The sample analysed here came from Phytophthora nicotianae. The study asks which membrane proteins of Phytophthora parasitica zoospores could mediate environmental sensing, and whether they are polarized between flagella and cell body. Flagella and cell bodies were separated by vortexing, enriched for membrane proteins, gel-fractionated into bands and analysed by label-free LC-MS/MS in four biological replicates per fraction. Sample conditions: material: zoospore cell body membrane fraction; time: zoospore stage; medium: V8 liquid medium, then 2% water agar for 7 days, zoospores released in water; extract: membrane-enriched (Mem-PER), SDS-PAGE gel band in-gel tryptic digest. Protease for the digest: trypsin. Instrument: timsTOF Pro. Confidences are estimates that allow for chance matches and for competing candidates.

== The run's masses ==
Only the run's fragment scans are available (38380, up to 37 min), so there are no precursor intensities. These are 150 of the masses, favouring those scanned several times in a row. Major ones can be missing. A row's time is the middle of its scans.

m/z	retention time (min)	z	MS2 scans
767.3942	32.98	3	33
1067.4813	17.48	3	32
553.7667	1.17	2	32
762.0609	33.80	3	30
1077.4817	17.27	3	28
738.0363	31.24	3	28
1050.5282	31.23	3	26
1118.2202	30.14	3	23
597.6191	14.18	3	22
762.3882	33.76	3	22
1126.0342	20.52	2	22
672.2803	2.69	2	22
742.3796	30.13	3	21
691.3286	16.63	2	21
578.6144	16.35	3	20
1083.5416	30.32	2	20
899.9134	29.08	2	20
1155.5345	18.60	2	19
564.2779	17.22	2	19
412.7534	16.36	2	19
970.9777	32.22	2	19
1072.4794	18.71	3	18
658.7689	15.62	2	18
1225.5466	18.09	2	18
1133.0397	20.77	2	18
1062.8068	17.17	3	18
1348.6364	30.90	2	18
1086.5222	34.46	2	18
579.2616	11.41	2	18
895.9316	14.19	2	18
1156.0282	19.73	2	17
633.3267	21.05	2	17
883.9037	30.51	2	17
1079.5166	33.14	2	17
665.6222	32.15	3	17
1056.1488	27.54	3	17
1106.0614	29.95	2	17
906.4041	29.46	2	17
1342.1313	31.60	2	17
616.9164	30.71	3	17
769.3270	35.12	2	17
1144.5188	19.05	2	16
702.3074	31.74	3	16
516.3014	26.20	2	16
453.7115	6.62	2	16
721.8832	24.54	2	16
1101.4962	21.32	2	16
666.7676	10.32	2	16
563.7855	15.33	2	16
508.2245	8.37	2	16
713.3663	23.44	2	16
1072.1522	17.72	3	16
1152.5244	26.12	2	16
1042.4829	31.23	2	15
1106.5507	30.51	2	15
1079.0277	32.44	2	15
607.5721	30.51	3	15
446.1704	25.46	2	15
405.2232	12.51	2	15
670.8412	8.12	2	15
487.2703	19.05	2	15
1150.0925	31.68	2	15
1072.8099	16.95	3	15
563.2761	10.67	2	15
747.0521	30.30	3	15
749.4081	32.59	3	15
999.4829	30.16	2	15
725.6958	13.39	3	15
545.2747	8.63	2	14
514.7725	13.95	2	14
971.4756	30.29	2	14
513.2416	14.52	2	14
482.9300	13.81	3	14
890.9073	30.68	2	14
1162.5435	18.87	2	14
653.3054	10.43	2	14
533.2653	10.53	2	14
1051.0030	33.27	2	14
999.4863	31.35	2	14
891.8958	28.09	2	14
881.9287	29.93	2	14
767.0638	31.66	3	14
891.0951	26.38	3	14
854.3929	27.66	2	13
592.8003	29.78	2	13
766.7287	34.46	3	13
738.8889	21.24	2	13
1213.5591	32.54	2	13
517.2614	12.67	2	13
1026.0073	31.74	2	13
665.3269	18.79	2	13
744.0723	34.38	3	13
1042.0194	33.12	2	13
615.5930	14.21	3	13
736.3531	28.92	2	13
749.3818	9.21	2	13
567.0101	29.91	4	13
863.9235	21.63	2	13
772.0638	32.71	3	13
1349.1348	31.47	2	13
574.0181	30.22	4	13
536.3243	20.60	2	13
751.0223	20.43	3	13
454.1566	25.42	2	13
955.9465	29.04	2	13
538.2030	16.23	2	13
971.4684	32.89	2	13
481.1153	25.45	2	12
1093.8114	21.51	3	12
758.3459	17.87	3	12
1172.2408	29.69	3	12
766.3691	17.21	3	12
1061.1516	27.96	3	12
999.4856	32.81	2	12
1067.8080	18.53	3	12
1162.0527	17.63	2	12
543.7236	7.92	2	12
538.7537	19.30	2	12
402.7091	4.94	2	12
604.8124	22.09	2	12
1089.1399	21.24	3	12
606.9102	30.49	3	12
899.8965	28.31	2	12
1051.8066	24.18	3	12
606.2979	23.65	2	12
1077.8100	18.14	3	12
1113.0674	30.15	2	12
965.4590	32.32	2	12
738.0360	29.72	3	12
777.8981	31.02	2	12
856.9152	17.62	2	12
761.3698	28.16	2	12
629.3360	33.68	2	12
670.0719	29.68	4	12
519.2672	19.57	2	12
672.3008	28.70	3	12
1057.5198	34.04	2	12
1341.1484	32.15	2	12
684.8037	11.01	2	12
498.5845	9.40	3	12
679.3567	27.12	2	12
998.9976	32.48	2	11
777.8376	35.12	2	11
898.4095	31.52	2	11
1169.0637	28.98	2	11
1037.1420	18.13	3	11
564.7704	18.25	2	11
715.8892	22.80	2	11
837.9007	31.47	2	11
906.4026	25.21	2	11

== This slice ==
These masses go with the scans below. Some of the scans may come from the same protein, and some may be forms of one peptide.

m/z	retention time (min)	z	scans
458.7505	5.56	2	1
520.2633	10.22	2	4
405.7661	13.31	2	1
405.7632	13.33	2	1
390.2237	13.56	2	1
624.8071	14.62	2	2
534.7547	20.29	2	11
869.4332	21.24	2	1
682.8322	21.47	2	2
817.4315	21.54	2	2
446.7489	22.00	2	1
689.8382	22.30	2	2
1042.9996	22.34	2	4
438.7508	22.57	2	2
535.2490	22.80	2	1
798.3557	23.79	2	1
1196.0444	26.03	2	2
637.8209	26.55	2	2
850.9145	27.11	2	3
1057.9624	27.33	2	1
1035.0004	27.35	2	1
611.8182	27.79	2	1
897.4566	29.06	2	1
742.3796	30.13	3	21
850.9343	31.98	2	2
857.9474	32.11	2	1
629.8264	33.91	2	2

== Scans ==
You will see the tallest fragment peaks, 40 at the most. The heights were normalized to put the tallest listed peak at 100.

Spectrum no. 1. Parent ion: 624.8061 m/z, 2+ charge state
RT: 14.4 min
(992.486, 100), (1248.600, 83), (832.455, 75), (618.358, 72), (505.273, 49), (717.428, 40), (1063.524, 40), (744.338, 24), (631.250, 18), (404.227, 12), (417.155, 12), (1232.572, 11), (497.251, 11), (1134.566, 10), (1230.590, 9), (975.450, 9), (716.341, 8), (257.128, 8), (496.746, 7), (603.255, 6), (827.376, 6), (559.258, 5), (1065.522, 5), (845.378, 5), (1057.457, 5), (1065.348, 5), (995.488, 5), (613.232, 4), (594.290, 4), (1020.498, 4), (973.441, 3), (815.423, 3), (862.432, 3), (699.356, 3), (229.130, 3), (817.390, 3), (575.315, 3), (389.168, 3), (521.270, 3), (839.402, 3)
Call: GGAAC[Carbamidomethyl]DVLTQTR
How sure: very high
Could also be: none close
Source protein: Thrombospondin type-1 domain-containing protein 7B (AM587_10003481, A0A0W8C6N2)
Fragment matches: a4 at 229.130, b4 at 257.128, y3 at 404.227, b5 at 417.155, y8^2 at 496.746, y4 at 505.273, a7 at 603.255, y5 at 618.358, b7 at 631.250, a8 at 716.341, y6 at 717.428, b8 at 744.338, y7-NH3 at 815.423, a9 at 817.390, b9-H2O at 827.376, y7 at 832.455, b9 at 845.378, b10 at 973.441, y8-NH3 at 975.450, y8 at 992.486, b11-NH3 at 1057.457, y9 at 1063.524, y10 at 1134.566, parent at 1248.600

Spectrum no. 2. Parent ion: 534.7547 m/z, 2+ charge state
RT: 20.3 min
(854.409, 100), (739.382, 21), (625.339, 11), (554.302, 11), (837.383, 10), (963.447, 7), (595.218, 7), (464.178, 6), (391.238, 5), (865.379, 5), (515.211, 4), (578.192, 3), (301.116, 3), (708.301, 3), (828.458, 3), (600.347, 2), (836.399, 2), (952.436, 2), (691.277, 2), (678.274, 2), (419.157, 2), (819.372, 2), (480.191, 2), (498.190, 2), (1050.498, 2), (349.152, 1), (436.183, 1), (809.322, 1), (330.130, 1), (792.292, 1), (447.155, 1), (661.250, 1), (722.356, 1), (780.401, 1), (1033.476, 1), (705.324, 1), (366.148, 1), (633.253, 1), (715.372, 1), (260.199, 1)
Call: DVDNAYMIK
How sure: very high
Could also be: none close
Fragment matches: y2 at 260.199, internal DNA at 301.116, b3 at 330.130, internal NAY at 349.152, internal AYM at 366.148, y3 at 391.238, internal DNAY at 464.178, internal NAYM at 480.191, b5 at 515.211, y4 at 554.302, y5 at 625.339, b6-NH3 at 661.250, b6 at 678.274, y6-NH3 at 722.356, y6 at 739.382, b7-NH3 at 792.292, b7 at 809.322, y7-H2O at 836.399, y7-NH3 at 837.383, y7 at 854.409

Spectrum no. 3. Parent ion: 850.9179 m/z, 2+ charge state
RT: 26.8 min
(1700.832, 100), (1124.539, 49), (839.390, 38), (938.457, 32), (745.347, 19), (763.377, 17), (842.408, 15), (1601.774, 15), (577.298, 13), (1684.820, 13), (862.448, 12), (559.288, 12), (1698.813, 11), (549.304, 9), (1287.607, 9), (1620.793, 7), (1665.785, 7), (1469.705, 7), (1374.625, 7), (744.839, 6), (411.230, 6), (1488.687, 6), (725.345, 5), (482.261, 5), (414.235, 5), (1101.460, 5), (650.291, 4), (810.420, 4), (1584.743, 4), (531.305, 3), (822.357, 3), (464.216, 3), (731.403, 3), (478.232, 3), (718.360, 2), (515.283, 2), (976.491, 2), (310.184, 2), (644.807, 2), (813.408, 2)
Call: VLNSYWVNQDATYK
How sure: very high
Could also be: none close
Source protein: Ribosomal protein L15 (AM587_10016477, W2I3K5)
Fragment matches: b4 at 414.235, internal LNSY at 478.232, y4 at 482.261, a5 at 549.304, b5-H2O at 559.288, b5 at 577.298, y6 at 725.345, y12^2 at 744.839, b6 at 763.377, y7-NH3 at 822.357, y7 at 839.390, parent-NH3^2 at 842.408, b7 at 862.448, y8 at 938.457, b8 at 976.491, y9 at 1124.539, y10 at 1287.607, y11 at 1374.625, y12 at 1488.687, y13-NH3 at 1584.743, y13 at 1601.774, parent at 1700.832

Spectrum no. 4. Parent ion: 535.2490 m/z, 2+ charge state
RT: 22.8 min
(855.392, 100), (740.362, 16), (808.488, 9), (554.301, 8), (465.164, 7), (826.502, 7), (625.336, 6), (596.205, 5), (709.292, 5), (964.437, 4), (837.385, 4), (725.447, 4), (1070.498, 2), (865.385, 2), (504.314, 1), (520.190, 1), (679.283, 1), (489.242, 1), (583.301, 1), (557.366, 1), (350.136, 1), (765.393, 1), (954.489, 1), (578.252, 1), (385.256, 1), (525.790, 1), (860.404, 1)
Against scan 2, the neutral mass is about 0.99 Da heavier. Shared peaks include scan 2's y4 and y5. Shifted by that mass: that scan's y6 to 740.362, y7 to 855.392.
Call: DVDN[Deamidated]AYMIK
How sure: very high
Could also be: none close
Fragment matches: internal N[Deamidated]AY at 350.136, internal DN[Deamidated]AY at 465.164, y4 at 554.301, y5 at 625.336, y6 at 740.362, y7-H2O at 837.385, y7 at 855.392

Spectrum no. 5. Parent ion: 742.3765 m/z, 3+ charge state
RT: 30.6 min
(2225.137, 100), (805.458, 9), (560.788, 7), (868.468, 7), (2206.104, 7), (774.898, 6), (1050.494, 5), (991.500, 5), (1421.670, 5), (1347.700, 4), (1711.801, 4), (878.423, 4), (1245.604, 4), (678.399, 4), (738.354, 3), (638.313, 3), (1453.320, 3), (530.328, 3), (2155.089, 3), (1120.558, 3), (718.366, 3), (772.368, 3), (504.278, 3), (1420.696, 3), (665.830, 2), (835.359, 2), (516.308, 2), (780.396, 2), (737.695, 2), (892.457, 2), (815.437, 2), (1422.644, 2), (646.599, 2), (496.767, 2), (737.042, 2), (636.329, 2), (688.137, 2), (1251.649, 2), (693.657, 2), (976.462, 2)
Call: none found

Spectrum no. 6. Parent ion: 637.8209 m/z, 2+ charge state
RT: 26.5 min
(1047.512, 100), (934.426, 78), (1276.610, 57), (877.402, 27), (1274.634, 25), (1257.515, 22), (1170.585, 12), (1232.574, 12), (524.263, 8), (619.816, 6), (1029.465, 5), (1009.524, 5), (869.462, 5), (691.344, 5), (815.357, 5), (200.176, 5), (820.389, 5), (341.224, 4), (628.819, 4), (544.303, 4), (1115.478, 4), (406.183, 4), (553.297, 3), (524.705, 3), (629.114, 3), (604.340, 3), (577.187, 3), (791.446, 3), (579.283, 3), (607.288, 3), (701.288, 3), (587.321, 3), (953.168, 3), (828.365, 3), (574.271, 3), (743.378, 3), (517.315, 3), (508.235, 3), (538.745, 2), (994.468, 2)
Call: NIIGGEWVGDSK
How sure: very high
Could also be: none close
Source protein: Elicitor-like transglutaminase (L915_08440, W2GVK0)
Fragment matches: b3 at 341.224, y10^2 at 524.263, parent-H2O^2 at 628.819, y6 at 691.344, y7 at 820.389, b8 at 869.462, y8 at 877.402, y9 at 934.426, y10 at 1047.512

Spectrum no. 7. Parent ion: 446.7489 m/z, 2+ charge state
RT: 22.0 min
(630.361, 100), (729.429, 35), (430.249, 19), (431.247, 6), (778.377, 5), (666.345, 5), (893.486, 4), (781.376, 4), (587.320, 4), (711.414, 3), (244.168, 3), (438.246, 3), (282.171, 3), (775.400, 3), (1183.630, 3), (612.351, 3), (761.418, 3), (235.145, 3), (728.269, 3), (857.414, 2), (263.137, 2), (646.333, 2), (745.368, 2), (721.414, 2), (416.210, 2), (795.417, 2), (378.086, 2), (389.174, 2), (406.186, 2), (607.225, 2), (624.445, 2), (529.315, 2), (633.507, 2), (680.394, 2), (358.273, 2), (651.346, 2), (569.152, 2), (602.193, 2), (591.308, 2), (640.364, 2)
Call: YVTVWPK
How sure: high
Could also be: none close
Source protein: Thrombospondin type-1 domain-containing protein 7B (AM587_10003481, A0A0W8C6N2)
Fragment matches: a2 at 235.145, y2 at 244.168, b2 at 263.137, y3 at 430.249, y4 at 529.315, y5-H2O at 612.351, y5 at 630.361, y6-H2O at 711.414, y6 at 729.429

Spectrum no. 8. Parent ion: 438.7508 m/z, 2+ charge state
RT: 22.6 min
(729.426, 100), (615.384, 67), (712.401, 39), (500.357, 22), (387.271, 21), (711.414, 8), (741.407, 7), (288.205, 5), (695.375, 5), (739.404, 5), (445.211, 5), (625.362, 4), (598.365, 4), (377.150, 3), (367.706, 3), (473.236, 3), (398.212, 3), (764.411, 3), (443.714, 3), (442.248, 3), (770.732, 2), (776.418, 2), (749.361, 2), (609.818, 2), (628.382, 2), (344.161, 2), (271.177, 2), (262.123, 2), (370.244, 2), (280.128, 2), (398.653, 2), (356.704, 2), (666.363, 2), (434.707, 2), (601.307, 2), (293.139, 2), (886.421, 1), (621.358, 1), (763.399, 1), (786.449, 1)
Call: FNDIVLR
How sure: very high
Could also be: none close
Source protein: 60S ribosomal protein L18-2 (AM587_10009808, A0A0W8BXI1)
Fragment matches: b2 at 262.123, y2-NH3 at 271.177, y2 at 288.205, y6-NH3^2 at 356.704, y3-NH3 at 370.244, b3 at 377.150, y3 at 387.271, y4 at 500.357, y5-NH3 at 598.365, y5 at 615.384, y6-H2O at 711.414, y6-NH3 at 712.401, y6 at 729.426

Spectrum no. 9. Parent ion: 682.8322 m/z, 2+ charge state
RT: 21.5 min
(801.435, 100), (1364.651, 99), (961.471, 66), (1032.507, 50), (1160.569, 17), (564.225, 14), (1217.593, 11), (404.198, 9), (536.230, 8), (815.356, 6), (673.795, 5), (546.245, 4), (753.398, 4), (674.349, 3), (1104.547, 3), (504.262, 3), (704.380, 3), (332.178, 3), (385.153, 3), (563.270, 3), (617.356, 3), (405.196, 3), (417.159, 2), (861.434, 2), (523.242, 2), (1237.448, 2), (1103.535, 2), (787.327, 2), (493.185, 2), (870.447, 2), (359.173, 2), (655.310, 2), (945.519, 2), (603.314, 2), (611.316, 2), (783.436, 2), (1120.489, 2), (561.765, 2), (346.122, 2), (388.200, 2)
Call: FGGAAC[Carbamidomethyl]PSLEEVK
How sure: very high
Could also be: none close
Source protein: Thrombospondin type-1 domain-containing protein 7B (AM587_10003481, A0A0W8C6N2)
Fragment matches: b5 at 404.198, y4 at 504.262, a6 at 536.230, b6 at 564.225, y5 at 617.356, y6 at 704.380, y7-H2O at 783.436, y7 at 801.435, y8 at 961.471, y9 at 1032.507, y10 at 1103.535, y11 at 1160.569, y12 at 1217.593, parent at 1364.651

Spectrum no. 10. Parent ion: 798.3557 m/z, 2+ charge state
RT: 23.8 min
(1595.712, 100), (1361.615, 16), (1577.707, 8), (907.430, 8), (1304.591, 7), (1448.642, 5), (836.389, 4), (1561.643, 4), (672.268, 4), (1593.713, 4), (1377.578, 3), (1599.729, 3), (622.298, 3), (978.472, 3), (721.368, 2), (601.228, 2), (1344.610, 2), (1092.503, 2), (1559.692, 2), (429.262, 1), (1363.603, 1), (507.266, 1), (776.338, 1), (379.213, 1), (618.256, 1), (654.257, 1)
Call: FSGPDNAADVDQFGR
How sure: very high
Could also be: none close
Source protein: Elicitor-like transglutaminase (L915_08440, W2GVK0)
Fragment matches: y3 at 379.213, y4 at 507.266, b6-NH3 at 601.228, b6 at 618.256, y5 at 622.298, b7-NH3 at 672.268, y6 at 721.368, y7 at 836.389, y8 at 907.430, y9 at 978.472, y10 at 1092.503, y12 at 1304.591, y13 at 1361.615, y14 at 1448.642, parent at 1595.712

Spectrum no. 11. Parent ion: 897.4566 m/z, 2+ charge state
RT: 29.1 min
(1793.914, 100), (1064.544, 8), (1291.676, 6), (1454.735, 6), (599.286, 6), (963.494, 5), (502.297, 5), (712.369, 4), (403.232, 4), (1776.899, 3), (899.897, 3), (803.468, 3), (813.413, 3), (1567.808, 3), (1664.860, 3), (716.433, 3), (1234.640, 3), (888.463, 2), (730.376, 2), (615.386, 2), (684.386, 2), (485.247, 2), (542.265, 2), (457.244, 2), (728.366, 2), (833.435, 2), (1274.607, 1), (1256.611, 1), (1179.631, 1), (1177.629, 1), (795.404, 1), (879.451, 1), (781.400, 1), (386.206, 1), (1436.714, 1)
Call: EPLYGGLTC[Carbamidomethyl]STLVQQK
How sure: very high
Could also be: none close
Source protein: Thrombospondin type-1 domain-containing protein 7B (AM587_10003481, A0A0W8C6N2)
Fragment matches: y3-NH3 at 386.206, y3 at 403.232, b4-H2O at 485.247, y4 at 502.297, b5-H2O at 542.265, b6-H2O at 599.286, y5 at 615.386, b7-H2O at 712.369, y6 at 716.433, b7 at 730.376, y7 at 803.468, b8-H2O at 813.413, parent-H2O^2 at 888.463, y8 at 963.494, y9 at 1064.544, y10 at 1177.629, y11 at 1234.640, b12-H2O at 1274.607, y12 at 1291.676, y13-H2O at 1436.714, y13 at 1454.735, y14 at 1567.808, y15 at 1664.860, parent at 1793.914

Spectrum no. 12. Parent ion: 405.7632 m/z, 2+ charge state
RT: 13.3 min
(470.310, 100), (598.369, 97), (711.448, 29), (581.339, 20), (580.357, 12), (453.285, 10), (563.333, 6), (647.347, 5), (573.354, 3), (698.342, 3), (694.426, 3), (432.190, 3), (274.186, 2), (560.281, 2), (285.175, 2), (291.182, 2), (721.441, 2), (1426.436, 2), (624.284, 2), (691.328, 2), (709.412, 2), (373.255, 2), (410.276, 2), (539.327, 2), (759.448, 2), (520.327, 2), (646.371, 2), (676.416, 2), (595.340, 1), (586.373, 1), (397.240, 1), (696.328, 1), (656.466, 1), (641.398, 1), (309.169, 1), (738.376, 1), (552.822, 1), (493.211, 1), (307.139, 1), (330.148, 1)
Call: VLQPVVR
How sure: very high
Could also be: none close
Source protein: Thrombospondin type-1 domain-containing protein 7B (AM587_10003481, A0A0W8C6N2)
Fragment matches: y2 at 274.186, y3 at 373.255, y4-NH3 at 453.285, y4 at 470.310, y5-NH3 at 581.339, y5 at 598.369, y6-NH3 at 694.426, y6 at 711.448

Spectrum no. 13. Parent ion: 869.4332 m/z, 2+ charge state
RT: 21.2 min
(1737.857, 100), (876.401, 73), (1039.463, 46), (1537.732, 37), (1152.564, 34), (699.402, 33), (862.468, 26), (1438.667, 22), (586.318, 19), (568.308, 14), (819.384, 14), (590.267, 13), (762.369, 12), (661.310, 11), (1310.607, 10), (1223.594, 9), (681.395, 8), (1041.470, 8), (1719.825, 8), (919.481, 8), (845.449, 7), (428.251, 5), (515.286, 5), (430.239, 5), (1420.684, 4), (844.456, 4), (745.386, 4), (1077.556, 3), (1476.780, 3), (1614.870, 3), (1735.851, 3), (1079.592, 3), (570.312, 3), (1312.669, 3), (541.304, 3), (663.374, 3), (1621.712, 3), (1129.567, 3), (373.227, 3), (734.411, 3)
Call: TVVQSALYGGTAC[Carbamidomethyl]GPTR
How sure: very high
Could also be: none close
Source protein: Thrombospondin type-1 domain-containing protein 7B (AM587_10003481, A0A0W8C6N2)
Fragment matches: b4 at 428.251, y4 at 430.239, b5 at 515.286, b6-H2O at 568.308, b6 at 586.318, y5 at 590.267, y6 at 661.310, b7-H2O at 681.395, b7 at 699.402, y7 at 762.369, y8 at 819.384, b8-H2O at 844.456, b8-NH3 at 845.449, b8 at 862.468, y9 at 876.401, b9 at 919.481, y10 at 1039.463, b11 at 1077.556, y11 at 1152.564, y12 at 1223.594, y13 at 1310.607, y14-H2O at 1420.684, y14 at 1438.667, y15 at 1537.732, parent at 1737.857

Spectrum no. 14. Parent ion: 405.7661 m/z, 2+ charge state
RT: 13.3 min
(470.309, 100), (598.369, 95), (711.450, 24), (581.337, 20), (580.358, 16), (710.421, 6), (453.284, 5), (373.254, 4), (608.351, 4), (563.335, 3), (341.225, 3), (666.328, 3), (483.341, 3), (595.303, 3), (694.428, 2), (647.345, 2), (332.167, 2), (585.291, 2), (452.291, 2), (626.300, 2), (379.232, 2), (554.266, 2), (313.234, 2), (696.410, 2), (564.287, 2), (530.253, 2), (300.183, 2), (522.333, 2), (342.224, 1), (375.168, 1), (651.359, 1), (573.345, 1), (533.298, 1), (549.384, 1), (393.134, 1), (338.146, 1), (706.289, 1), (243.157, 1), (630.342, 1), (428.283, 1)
Same precursor as scan 12 and at about the same time. Recurring here: that scan's y3, y4, y5 and y6.
Call: VLQPVVR
How sure: very high
Could also be: none close
Source protein: Thrombospondin type-1 domain-containing protein 7B (AM587_10003481, A0A0W8C6N2)
Fragment matches: b3 at 341.225, y3 at 373.254, y4-NH3 at 453.284, y4 at 470.309, y5-NH3 at 581.337, y5 at 598.369, y6-NH3 at 694.428, y6 at 711.450

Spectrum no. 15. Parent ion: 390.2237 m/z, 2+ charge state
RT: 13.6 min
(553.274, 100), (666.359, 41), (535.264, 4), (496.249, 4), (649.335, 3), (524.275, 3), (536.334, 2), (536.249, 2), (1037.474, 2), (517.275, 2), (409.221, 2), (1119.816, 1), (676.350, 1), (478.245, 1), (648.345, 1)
Call: IIGSSFR
How sure: very high
Could also be: none close
Source protein: Ribosomal protein L15 (AM587_10016477, W2I3K5)
Fragment matches: y3 at 409.221, y4-H2O at 478.245, y4 at 496.249, y5-H2O at 535.264, y5-NH3 at 536.249, y5 at 553.274, y6-H2O at 648.345, y6-NH3 at 649.335, y6 at 666.359

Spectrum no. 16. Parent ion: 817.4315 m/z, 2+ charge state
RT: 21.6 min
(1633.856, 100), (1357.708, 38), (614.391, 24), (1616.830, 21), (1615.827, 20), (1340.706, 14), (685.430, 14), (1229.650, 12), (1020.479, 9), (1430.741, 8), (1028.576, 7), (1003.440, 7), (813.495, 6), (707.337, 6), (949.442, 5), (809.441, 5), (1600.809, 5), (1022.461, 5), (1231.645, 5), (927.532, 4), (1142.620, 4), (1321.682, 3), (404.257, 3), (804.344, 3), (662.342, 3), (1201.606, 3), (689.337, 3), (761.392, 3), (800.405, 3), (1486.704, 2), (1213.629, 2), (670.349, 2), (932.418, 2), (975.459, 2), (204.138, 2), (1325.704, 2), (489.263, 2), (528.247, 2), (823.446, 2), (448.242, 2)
Call: LYQSNTNQAPLSLGK
How sure: very high
Could also be: none close
Source protein: 60S ribosomal protein L18-2 (AM587_10009808, A0A0W8BXI1)
Fragment matches: y2 at 204.138, y4 at 404.257, y6 at 614.391, y13-H2O^2 at 670.349, y7 at 685.430, b6-H2O at 689.337, b6 at 707.337, b7-NH3 at 804.344, y8 at 813.495, y9 at 927.532, b8-NH3 at 932.418, b8 at 949.442, b9-NH3 at 1003.440, b9 at 1020.479, y10 at 1028.576, y11 at 1142.620, y12 at 1229.650, y13-NH3 at 1340.706, y13 at 1357.708, b13 at 1430.741, parent at 1633.856

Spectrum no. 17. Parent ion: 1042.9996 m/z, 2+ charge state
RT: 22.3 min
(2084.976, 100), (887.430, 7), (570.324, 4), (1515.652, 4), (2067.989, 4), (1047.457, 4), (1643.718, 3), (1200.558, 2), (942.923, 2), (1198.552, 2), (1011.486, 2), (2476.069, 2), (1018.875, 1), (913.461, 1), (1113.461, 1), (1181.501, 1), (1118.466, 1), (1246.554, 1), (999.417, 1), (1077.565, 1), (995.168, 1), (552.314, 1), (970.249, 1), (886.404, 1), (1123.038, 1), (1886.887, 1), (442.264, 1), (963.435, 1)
Call: TVLQQPDGGAAC[Carbamidomethyl]PPLM[Oxidation]EER
How sure: high
Could also be: none close
Source protein: Thrombospondin type-1 domain-containing protein 7B (AM587_10003481, A0A0W8C6N2)
Fragment matches: b4 at 442.264, b5-H2O at 552.314, b5 at 570.324, y7 at 887.430, y17^2 at 942.923, y8 at 1047.457, b12 at 1198.552, y11 at 1246.554, y14 at 1515.652, y15 at 1643.718, parent at 2084.976

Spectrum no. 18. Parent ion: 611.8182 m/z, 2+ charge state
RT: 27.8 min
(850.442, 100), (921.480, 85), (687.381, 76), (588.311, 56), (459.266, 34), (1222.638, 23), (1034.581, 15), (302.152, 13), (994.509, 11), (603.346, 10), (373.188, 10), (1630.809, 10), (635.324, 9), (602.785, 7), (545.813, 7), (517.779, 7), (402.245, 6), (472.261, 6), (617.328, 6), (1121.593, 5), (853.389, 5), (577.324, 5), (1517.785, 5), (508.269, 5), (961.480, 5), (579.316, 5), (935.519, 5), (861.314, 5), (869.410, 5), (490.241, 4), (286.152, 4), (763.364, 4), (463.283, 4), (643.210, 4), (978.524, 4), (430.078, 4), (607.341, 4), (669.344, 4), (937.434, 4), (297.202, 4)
Call: GMLAYVEGVQR
How sure: very high
Could also be: none close
Source protein: Isocitrate lyase (L916_16436, W2I917)
Fragment matches: y2-NH3 at 286.152, b3 at 302.152, b4 at 373.188, y3 at 402.245, y4 at 459.266, y9^2 at 517.779, y5 at 588.311, b6 at 635.324, y6 at 687.381, y7 at 850.442, y8 at 921.480, y9 at 1034.581

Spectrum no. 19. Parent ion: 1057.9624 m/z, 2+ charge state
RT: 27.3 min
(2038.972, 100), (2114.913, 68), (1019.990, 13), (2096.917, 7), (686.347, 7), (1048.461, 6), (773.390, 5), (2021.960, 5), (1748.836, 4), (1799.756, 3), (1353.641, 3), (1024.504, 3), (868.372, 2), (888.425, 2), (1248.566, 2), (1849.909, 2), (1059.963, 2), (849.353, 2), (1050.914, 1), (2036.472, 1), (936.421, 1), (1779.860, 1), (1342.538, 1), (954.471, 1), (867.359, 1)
Call: VSEWSDYSIC[Carbamidomethyl]DPASNTQR
How sure: high
Could also be: none close
Source protein: Thrombospondin type-1 domain-containing protein 7B (AM587_10003481, A0A0W8C6N2)
Fragment matches: y7 at 773.390, b7-H2O at 849.353, b7 at 867.359, y8 at 888.425, y9 at 1048.461, y11 at 1248.566, b11 at 1342.538, y15 at 1799.756, parent at 2114.913

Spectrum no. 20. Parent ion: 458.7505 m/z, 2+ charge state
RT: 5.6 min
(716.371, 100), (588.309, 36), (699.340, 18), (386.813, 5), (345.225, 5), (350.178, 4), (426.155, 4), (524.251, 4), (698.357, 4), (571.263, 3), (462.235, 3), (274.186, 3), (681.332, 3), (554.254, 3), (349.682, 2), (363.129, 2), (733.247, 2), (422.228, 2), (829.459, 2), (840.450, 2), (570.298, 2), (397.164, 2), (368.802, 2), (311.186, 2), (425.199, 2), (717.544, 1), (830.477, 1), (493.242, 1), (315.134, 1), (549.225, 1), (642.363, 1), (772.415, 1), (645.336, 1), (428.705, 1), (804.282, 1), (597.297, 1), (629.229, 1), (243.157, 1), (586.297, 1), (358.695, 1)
Call: SIQQDAVR
How sure: high
Could also be: none close
Source protein: Thrombospondin type-1 domain-containing protein 7B (AM587_10003481, A0A0W8C6N2)
Fragment matches: y2 at 274.186, y3 at 345.225, y6-H2O^2 at 349.682, y6-NH3^2 at 350.178, y6^2 at 358.695, b5-H2O at 554.254, y5-H2O at 570.298, y5 at 588.309, y6-H2O at 698.357, y6-NH3 at 699.340, y6 at 716.371, y7 at 829.459

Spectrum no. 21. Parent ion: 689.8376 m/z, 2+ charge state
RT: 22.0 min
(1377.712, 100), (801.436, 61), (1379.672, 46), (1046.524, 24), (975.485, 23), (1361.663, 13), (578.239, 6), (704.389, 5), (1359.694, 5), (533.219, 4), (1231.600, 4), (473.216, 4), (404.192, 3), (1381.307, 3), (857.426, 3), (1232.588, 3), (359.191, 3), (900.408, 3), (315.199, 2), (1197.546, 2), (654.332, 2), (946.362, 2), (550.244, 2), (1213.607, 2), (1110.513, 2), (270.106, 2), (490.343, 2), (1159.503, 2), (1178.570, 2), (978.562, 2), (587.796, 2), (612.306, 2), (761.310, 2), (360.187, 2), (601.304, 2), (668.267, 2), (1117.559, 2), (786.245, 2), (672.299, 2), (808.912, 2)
Against scan 9, the neutral mass is about 14.01 Da heavier. The peaks in common include that scan's b5, y6 and y7. Shifted by that mass: scan 9's b6 to 578.239, y8 to 975.485, y9 to 1046.524, y10 to 1117.559, y12 to 1231.600.
Call: FGGAAC[Propionamide]PSLEEVK
How sure: high
Could also be: none close
Source protein: Thrombospondin type-1 domain-containing protein 7B (AM587_10003481, A0A0W8C6N2)
Fragment matches: b5 at 404.192, a6 at 550.244, b6 at 578.239, y11^2 at 587.796, y6 at 704.389, y7 at 801.436, y8 at 975.485, y9 at 1046.524, y10 at 1117.559, y12-H2O at 1213.607, y12 at 1231.600

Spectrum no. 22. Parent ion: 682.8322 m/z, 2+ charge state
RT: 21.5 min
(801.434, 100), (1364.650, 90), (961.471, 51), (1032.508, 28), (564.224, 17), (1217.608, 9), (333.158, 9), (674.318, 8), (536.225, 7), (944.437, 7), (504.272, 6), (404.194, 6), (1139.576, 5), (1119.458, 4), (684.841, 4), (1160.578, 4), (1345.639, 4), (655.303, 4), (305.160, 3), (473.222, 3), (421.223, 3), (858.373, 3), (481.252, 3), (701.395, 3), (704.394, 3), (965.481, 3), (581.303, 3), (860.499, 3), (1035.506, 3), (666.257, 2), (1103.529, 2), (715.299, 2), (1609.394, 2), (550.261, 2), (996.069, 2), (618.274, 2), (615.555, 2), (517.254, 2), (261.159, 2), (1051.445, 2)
The same precursor as scan 9 and at about the same time. Shared peaks include scan 9's b6, y4, y6, y7, y8, y9, y10 and y11.
Call: FGGAAC[Carbamidomethyl]PSLEEVK
How sure: very high
Could also be: none close
Source protein: Thrombospondin type-1 domain-containing protein 7B (AM587_10003481, A0A0W8C6N2)
Fragment matches: a4 at 305.160, b4 at 333.158, b5 at 404.194, y4 at 504.272, b6 at 564.224, parent-NH3^2 at 674.318, y6 at 704.394, y7 at 801.434, y8-NH3 at 944.437, y8 at 961.471, y9 at 1032.508, y10 at 1103.529, b11 at 1119.458, y11 at 1160.578, parent at 1364.650

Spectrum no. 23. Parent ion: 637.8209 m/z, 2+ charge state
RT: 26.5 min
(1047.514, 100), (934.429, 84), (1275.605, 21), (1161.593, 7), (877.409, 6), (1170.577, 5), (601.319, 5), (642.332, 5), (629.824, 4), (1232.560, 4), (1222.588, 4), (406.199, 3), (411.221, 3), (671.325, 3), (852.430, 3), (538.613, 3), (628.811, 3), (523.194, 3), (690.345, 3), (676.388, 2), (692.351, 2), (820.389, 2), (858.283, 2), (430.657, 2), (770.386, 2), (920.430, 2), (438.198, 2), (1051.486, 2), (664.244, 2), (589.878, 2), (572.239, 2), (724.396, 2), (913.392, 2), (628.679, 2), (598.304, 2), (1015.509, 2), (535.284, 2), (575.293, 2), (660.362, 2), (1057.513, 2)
Same precursor as scan 6 and at about the same time. Shared peaks include scan 6's y7, y8, y9 and y10.
Call: NIIGGEWVGDSK
How sure: very high
Could also be: none close
Source protein: Elicitor-like transglutaminase (L915_08440, W2GVK0)
Fragment matches: y4 at 406.199, b7 at 770.386, y7 at 820.389, b8-NH3 at 852.430, y8 at 877.409, y9 at 934.429, y10 at 1047.514

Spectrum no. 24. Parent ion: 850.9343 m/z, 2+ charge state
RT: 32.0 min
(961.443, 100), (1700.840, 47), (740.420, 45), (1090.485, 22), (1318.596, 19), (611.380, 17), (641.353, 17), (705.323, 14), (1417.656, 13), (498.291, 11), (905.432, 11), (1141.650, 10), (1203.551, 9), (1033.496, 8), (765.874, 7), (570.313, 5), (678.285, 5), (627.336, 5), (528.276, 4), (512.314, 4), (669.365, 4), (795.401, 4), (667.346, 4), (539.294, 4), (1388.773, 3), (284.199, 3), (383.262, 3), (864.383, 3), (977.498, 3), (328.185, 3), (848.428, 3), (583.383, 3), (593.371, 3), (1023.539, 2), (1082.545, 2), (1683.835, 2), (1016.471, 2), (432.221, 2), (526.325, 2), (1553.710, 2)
Call: AVLVDLEPSVC[Carbamidomethyl]DEVR
How sure: very high
Could also be: none close
Source protein: Tubulin alpha chain (AM588_10004320, A0A0W8DC56)
Fragment matches: b3 at 284.199, internal LVD at 328.185, b4 at 383.262, b5 at 498.291, a6 at 583.383, b6-H2O at 593.371, b6 at 611.380, y5 at 678.285, b7 at 740.420, y13^2 at 765.874, y7 at 864.383, y8 at 961.443, y9 at 1090.485, y10 at 1203.551, y11 at 1318.596, y12 at 1417.656, parent at 1700.840

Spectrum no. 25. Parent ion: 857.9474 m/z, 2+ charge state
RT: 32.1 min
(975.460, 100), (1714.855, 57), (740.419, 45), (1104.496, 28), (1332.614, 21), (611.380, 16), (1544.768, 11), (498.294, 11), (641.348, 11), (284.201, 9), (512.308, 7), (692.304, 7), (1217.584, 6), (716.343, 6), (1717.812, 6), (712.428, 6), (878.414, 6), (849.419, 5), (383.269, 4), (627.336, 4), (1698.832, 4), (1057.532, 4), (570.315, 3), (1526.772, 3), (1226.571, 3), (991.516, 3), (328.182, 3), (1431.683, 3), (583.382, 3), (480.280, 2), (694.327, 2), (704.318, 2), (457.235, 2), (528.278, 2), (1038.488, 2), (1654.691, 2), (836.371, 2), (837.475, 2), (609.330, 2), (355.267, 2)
Call: not identified

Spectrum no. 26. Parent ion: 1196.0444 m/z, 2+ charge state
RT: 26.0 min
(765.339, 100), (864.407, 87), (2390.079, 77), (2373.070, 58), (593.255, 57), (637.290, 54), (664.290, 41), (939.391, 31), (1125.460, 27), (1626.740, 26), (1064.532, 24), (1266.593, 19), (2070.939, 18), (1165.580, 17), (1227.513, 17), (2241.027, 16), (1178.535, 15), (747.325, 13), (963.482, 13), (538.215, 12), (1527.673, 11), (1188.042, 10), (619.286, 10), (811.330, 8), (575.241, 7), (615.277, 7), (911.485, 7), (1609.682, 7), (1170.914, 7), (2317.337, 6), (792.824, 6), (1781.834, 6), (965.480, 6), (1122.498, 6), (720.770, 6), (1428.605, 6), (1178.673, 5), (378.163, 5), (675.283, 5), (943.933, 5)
Call: unknown

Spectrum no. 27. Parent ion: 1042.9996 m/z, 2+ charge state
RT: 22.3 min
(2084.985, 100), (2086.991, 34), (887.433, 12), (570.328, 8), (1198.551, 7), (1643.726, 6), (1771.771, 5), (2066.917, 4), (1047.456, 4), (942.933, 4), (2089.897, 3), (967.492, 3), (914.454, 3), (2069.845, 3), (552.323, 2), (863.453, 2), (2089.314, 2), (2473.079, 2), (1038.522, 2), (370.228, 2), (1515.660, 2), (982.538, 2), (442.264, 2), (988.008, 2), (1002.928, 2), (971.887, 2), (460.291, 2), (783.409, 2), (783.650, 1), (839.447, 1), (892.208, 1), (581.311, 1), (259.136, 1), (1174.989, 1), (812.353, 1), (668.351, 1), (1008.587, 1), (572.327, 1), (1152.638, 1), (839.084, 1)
The same precursor as scan 17 and at about the same time. Recurring here: scan 17's b4, b5, b12, y7, y8, y14, y15 and y17^2.
Call: TVLQQPDGGAAC[Carbamidomethyl]PPLM[Oxidation]EER
How sure: high
Could also be: none close
Source protein: Thrombospondin type-1 domain-containing protein 7B (AM587_10003481, A0A0W8C6N2)
Fragment matches: b4 at 442.264, b5-H2O at 552.323, b5 at 570.328, y7 at 887.433, y17^2 at 942.933, b10 at 967.492, b11 at 1038.522, y8 at 1047.456, b12 at 1198.551, y14 at 1515.660, y15 at 1643.726, y16 at 1771.771, parent at 2084.985

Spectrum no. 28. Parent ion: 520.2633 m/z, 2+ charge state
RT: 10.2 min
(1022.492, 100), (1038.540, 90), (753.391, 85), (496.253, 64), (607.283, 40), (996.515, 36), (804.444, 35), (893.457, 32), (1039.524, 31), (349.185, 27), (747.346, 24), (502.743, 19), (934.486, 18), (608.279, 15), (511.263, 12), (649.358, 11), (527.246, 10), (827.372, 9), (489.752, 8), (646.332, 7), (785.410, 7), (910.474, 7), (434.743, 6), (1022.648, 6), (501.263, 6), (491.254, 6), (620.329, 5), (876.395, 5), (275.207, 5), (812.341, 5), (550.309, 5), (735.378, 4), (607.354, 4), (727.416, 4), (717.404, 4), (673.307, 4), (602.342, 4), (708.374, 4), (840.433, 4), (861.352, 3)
Call: unidentified

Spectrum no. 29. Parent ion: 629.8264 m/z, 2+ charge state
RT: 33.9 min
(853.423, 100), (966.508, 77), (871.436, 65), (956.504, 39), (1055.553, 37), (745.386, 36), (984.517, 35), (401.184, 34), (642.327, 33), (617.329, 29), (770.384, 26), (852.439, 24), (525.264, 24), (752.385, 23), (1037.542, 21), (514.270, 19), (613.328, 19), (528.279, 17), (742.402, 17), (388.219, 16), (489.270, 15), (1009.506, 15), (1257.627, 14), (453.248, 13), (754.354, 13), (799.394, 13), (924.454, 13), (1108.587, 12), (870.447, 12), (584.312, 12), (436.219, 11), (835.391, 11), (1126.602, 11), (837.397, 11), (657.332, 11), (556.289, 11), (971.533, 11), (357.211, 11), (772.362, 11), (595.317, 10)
Call: no confident match

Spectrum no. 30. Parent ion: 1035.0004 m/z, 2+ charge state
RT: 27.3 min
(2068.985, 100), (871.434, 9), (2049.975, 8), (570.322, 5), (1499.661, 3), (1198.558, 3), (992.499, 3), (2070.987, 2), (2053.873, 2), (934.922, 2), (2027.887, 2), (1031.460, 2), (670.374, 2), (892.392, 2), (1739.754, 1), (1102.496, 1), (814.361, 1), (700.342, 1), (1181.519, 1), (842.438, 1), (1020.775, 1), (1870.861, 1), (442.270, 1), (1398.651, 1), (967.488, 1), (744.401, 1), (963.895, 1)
Against scan 17, this peptide measures about 16.00 Da lighter. The peaks in common include scan 17's b4, b5 and b12. Moved by the same mass, divided by the ion's charge: scan 17's y7 to 871.434, y8 to 1031.460, y14 to 1499.661, y17^2 to 934.922.
Call: TVLQQPDGGAAC[Carbamidomethyl]PPLMEER
How sure: high
Could also be: none close
Source protein: Thrombospondin type-1 domain-containing protein 7B (AM587_10003481, A0A0W8C6N2)
Fragment matches: b4 at 442.270, b5 at 570.322, y15^2 at 814.361, y7 at 871.434, y17^2 at 934.922, b10 at 967.488, y8 at 1031.460, y9 at 1102.496, b12-NH3 at 1181.519, b12 at 1198.558, y14 at 1499.661, parent at 2068.985

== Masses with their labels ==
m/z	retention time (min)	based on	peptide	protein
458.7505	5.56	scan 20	SIQQDAVR	Thrombospondin type-1 domain-containing protein 7B (A0A0W8C6N2)
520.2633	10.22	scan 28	unassigned	-
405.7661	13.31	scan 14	VLQPVVR	Thrombospondin type-1 domain-containing protein 7B (A0A0W8C6N2)
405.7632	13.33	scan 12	VLQPVVR	Thrombospondin type-1 domain-containing protein 7B (A0A0W8C6N2)
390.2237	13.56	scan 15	IIGSSFR	Ribosomal protein L15 (W2I3K5)
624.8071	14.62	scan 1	GGAAC[Carbamidomethyl]DVLTQTR	Thrombospondin type-1 domain-containing protein 7B (A0A0W8C6N2)
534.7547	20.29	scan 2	DVDNAYMIK	-
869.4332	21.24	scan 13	TVVQSALYGGTAC[Carbamidomethyl]GPTR	Thrombospondin type-1 domain-containing protein 7B (A0A0W8C6N2)
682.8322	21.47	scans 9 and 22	FGGAAC[Carbamidomethyl]PSLEEVK	Thrombospondin type-1 domain-containing protein 7B (A0A0W8C6N2)
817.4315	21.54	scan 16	LYQSNTNQAPLSLGK	60S ribosomal protein L18-2 (A0A0W8BXI1)
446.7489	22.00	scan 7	YVTVWPK	Thrombospondin type-1 domain-containing protein 7B (A0A0W8C6N2)
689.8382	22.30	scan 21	FGGAAC[Propionamide]PSLEEVK	Thrombospondin type-1 domain-containing protein 7B (A0A0W8C6N2)
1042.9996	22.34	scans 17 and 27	TVLQQPDGGAAC[Carbamidomethyl]PPLM[Oxidation]EER	Thrombospondin type-1 domain-containing protein 7B (A0A0W8C6N2)
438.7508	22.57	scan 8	FNDIVLR	60S ribosomal protein L18-2 (A0A0W8BXI1)
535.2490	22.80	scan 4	DVDN[Deamidated]AYMIK	-
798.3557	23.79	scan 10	FSGPDNAADVDQFGR	Elicitor-like transglutaminase (W2GVK0)
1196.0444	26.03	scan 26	unassigned	-
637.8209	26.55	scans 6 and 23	NIIGGEWVGDSK	Elicitor-like transglutaminase (W2GVK0)
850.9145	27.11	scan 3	VLNSYWVNQDATYK	Ribosomal protein L15 (W2I3K5)
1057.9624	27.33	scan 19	VSEWSDYSIC[Carbamidomethyl]DPASNTQR	Thrombospondin type-1 domain-containing protein 7B (A0A0W8C6N2)
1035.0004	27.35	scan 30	TVLQQPDGGAAC[Carbamidomethyl]PPLMEER	Thrombospondin type-1 domain-containing protein 7B (A0A0W8C6N2)
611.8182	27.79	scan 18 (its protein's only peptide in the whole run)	GMLAYVEGVQR	Isocitrate lyase (W2I917) (rests on one peptide)
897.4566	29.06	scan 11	EPLYGGLTC[Carbamidomethyl]STLVQQK	Thrombospondin type-1 domain-containing protein 7B (A0A0W8C6N2)
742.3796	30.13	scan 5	unassigned	-
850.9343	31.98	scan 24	AVLVDLEPSVC[Carbamidomethyl]DEVR	Tubulin alpha chain (A0A0W8DC56)
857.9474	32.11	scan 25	unassigned	-
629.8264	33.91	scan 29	unassigned	-

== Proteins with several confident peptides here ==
- Scans 1, 7, 9, 11, 12, 13, 14, 17, 19, 20, 21, 22, 27 and 30: 9 peptides of Thrombospondin type-1 domain-containing protein 7B (AM587_10003481, A0A0W8C6N2). These scans cover residues 73-79, 756-768, 797-815, 875-892, 1348-1367, 1500-1515, 1743-1759 and 1990-1996 of its 2399 residues.
- Scans 3 and 15: 2 peptides of Ribosomal protein L15 (AM587_10016477, W2I3K5). These scans cover residues 115-128 and 184-190 of its 206 residues.
- Scans 6, 10 and 23: 2 peptides of Elicitor-like transglutaminase (L915_08440, W2GVK0). These scans cover residues 266-280 and 404-415 of its 581 residues.
- Scans 8 and 16: 2 peptides of 60S ribosomal protein L18-2 (AM587_10009808, A0A0W8BXI1). These scans cover residues 88-94 and 96-110 of its 235 residues.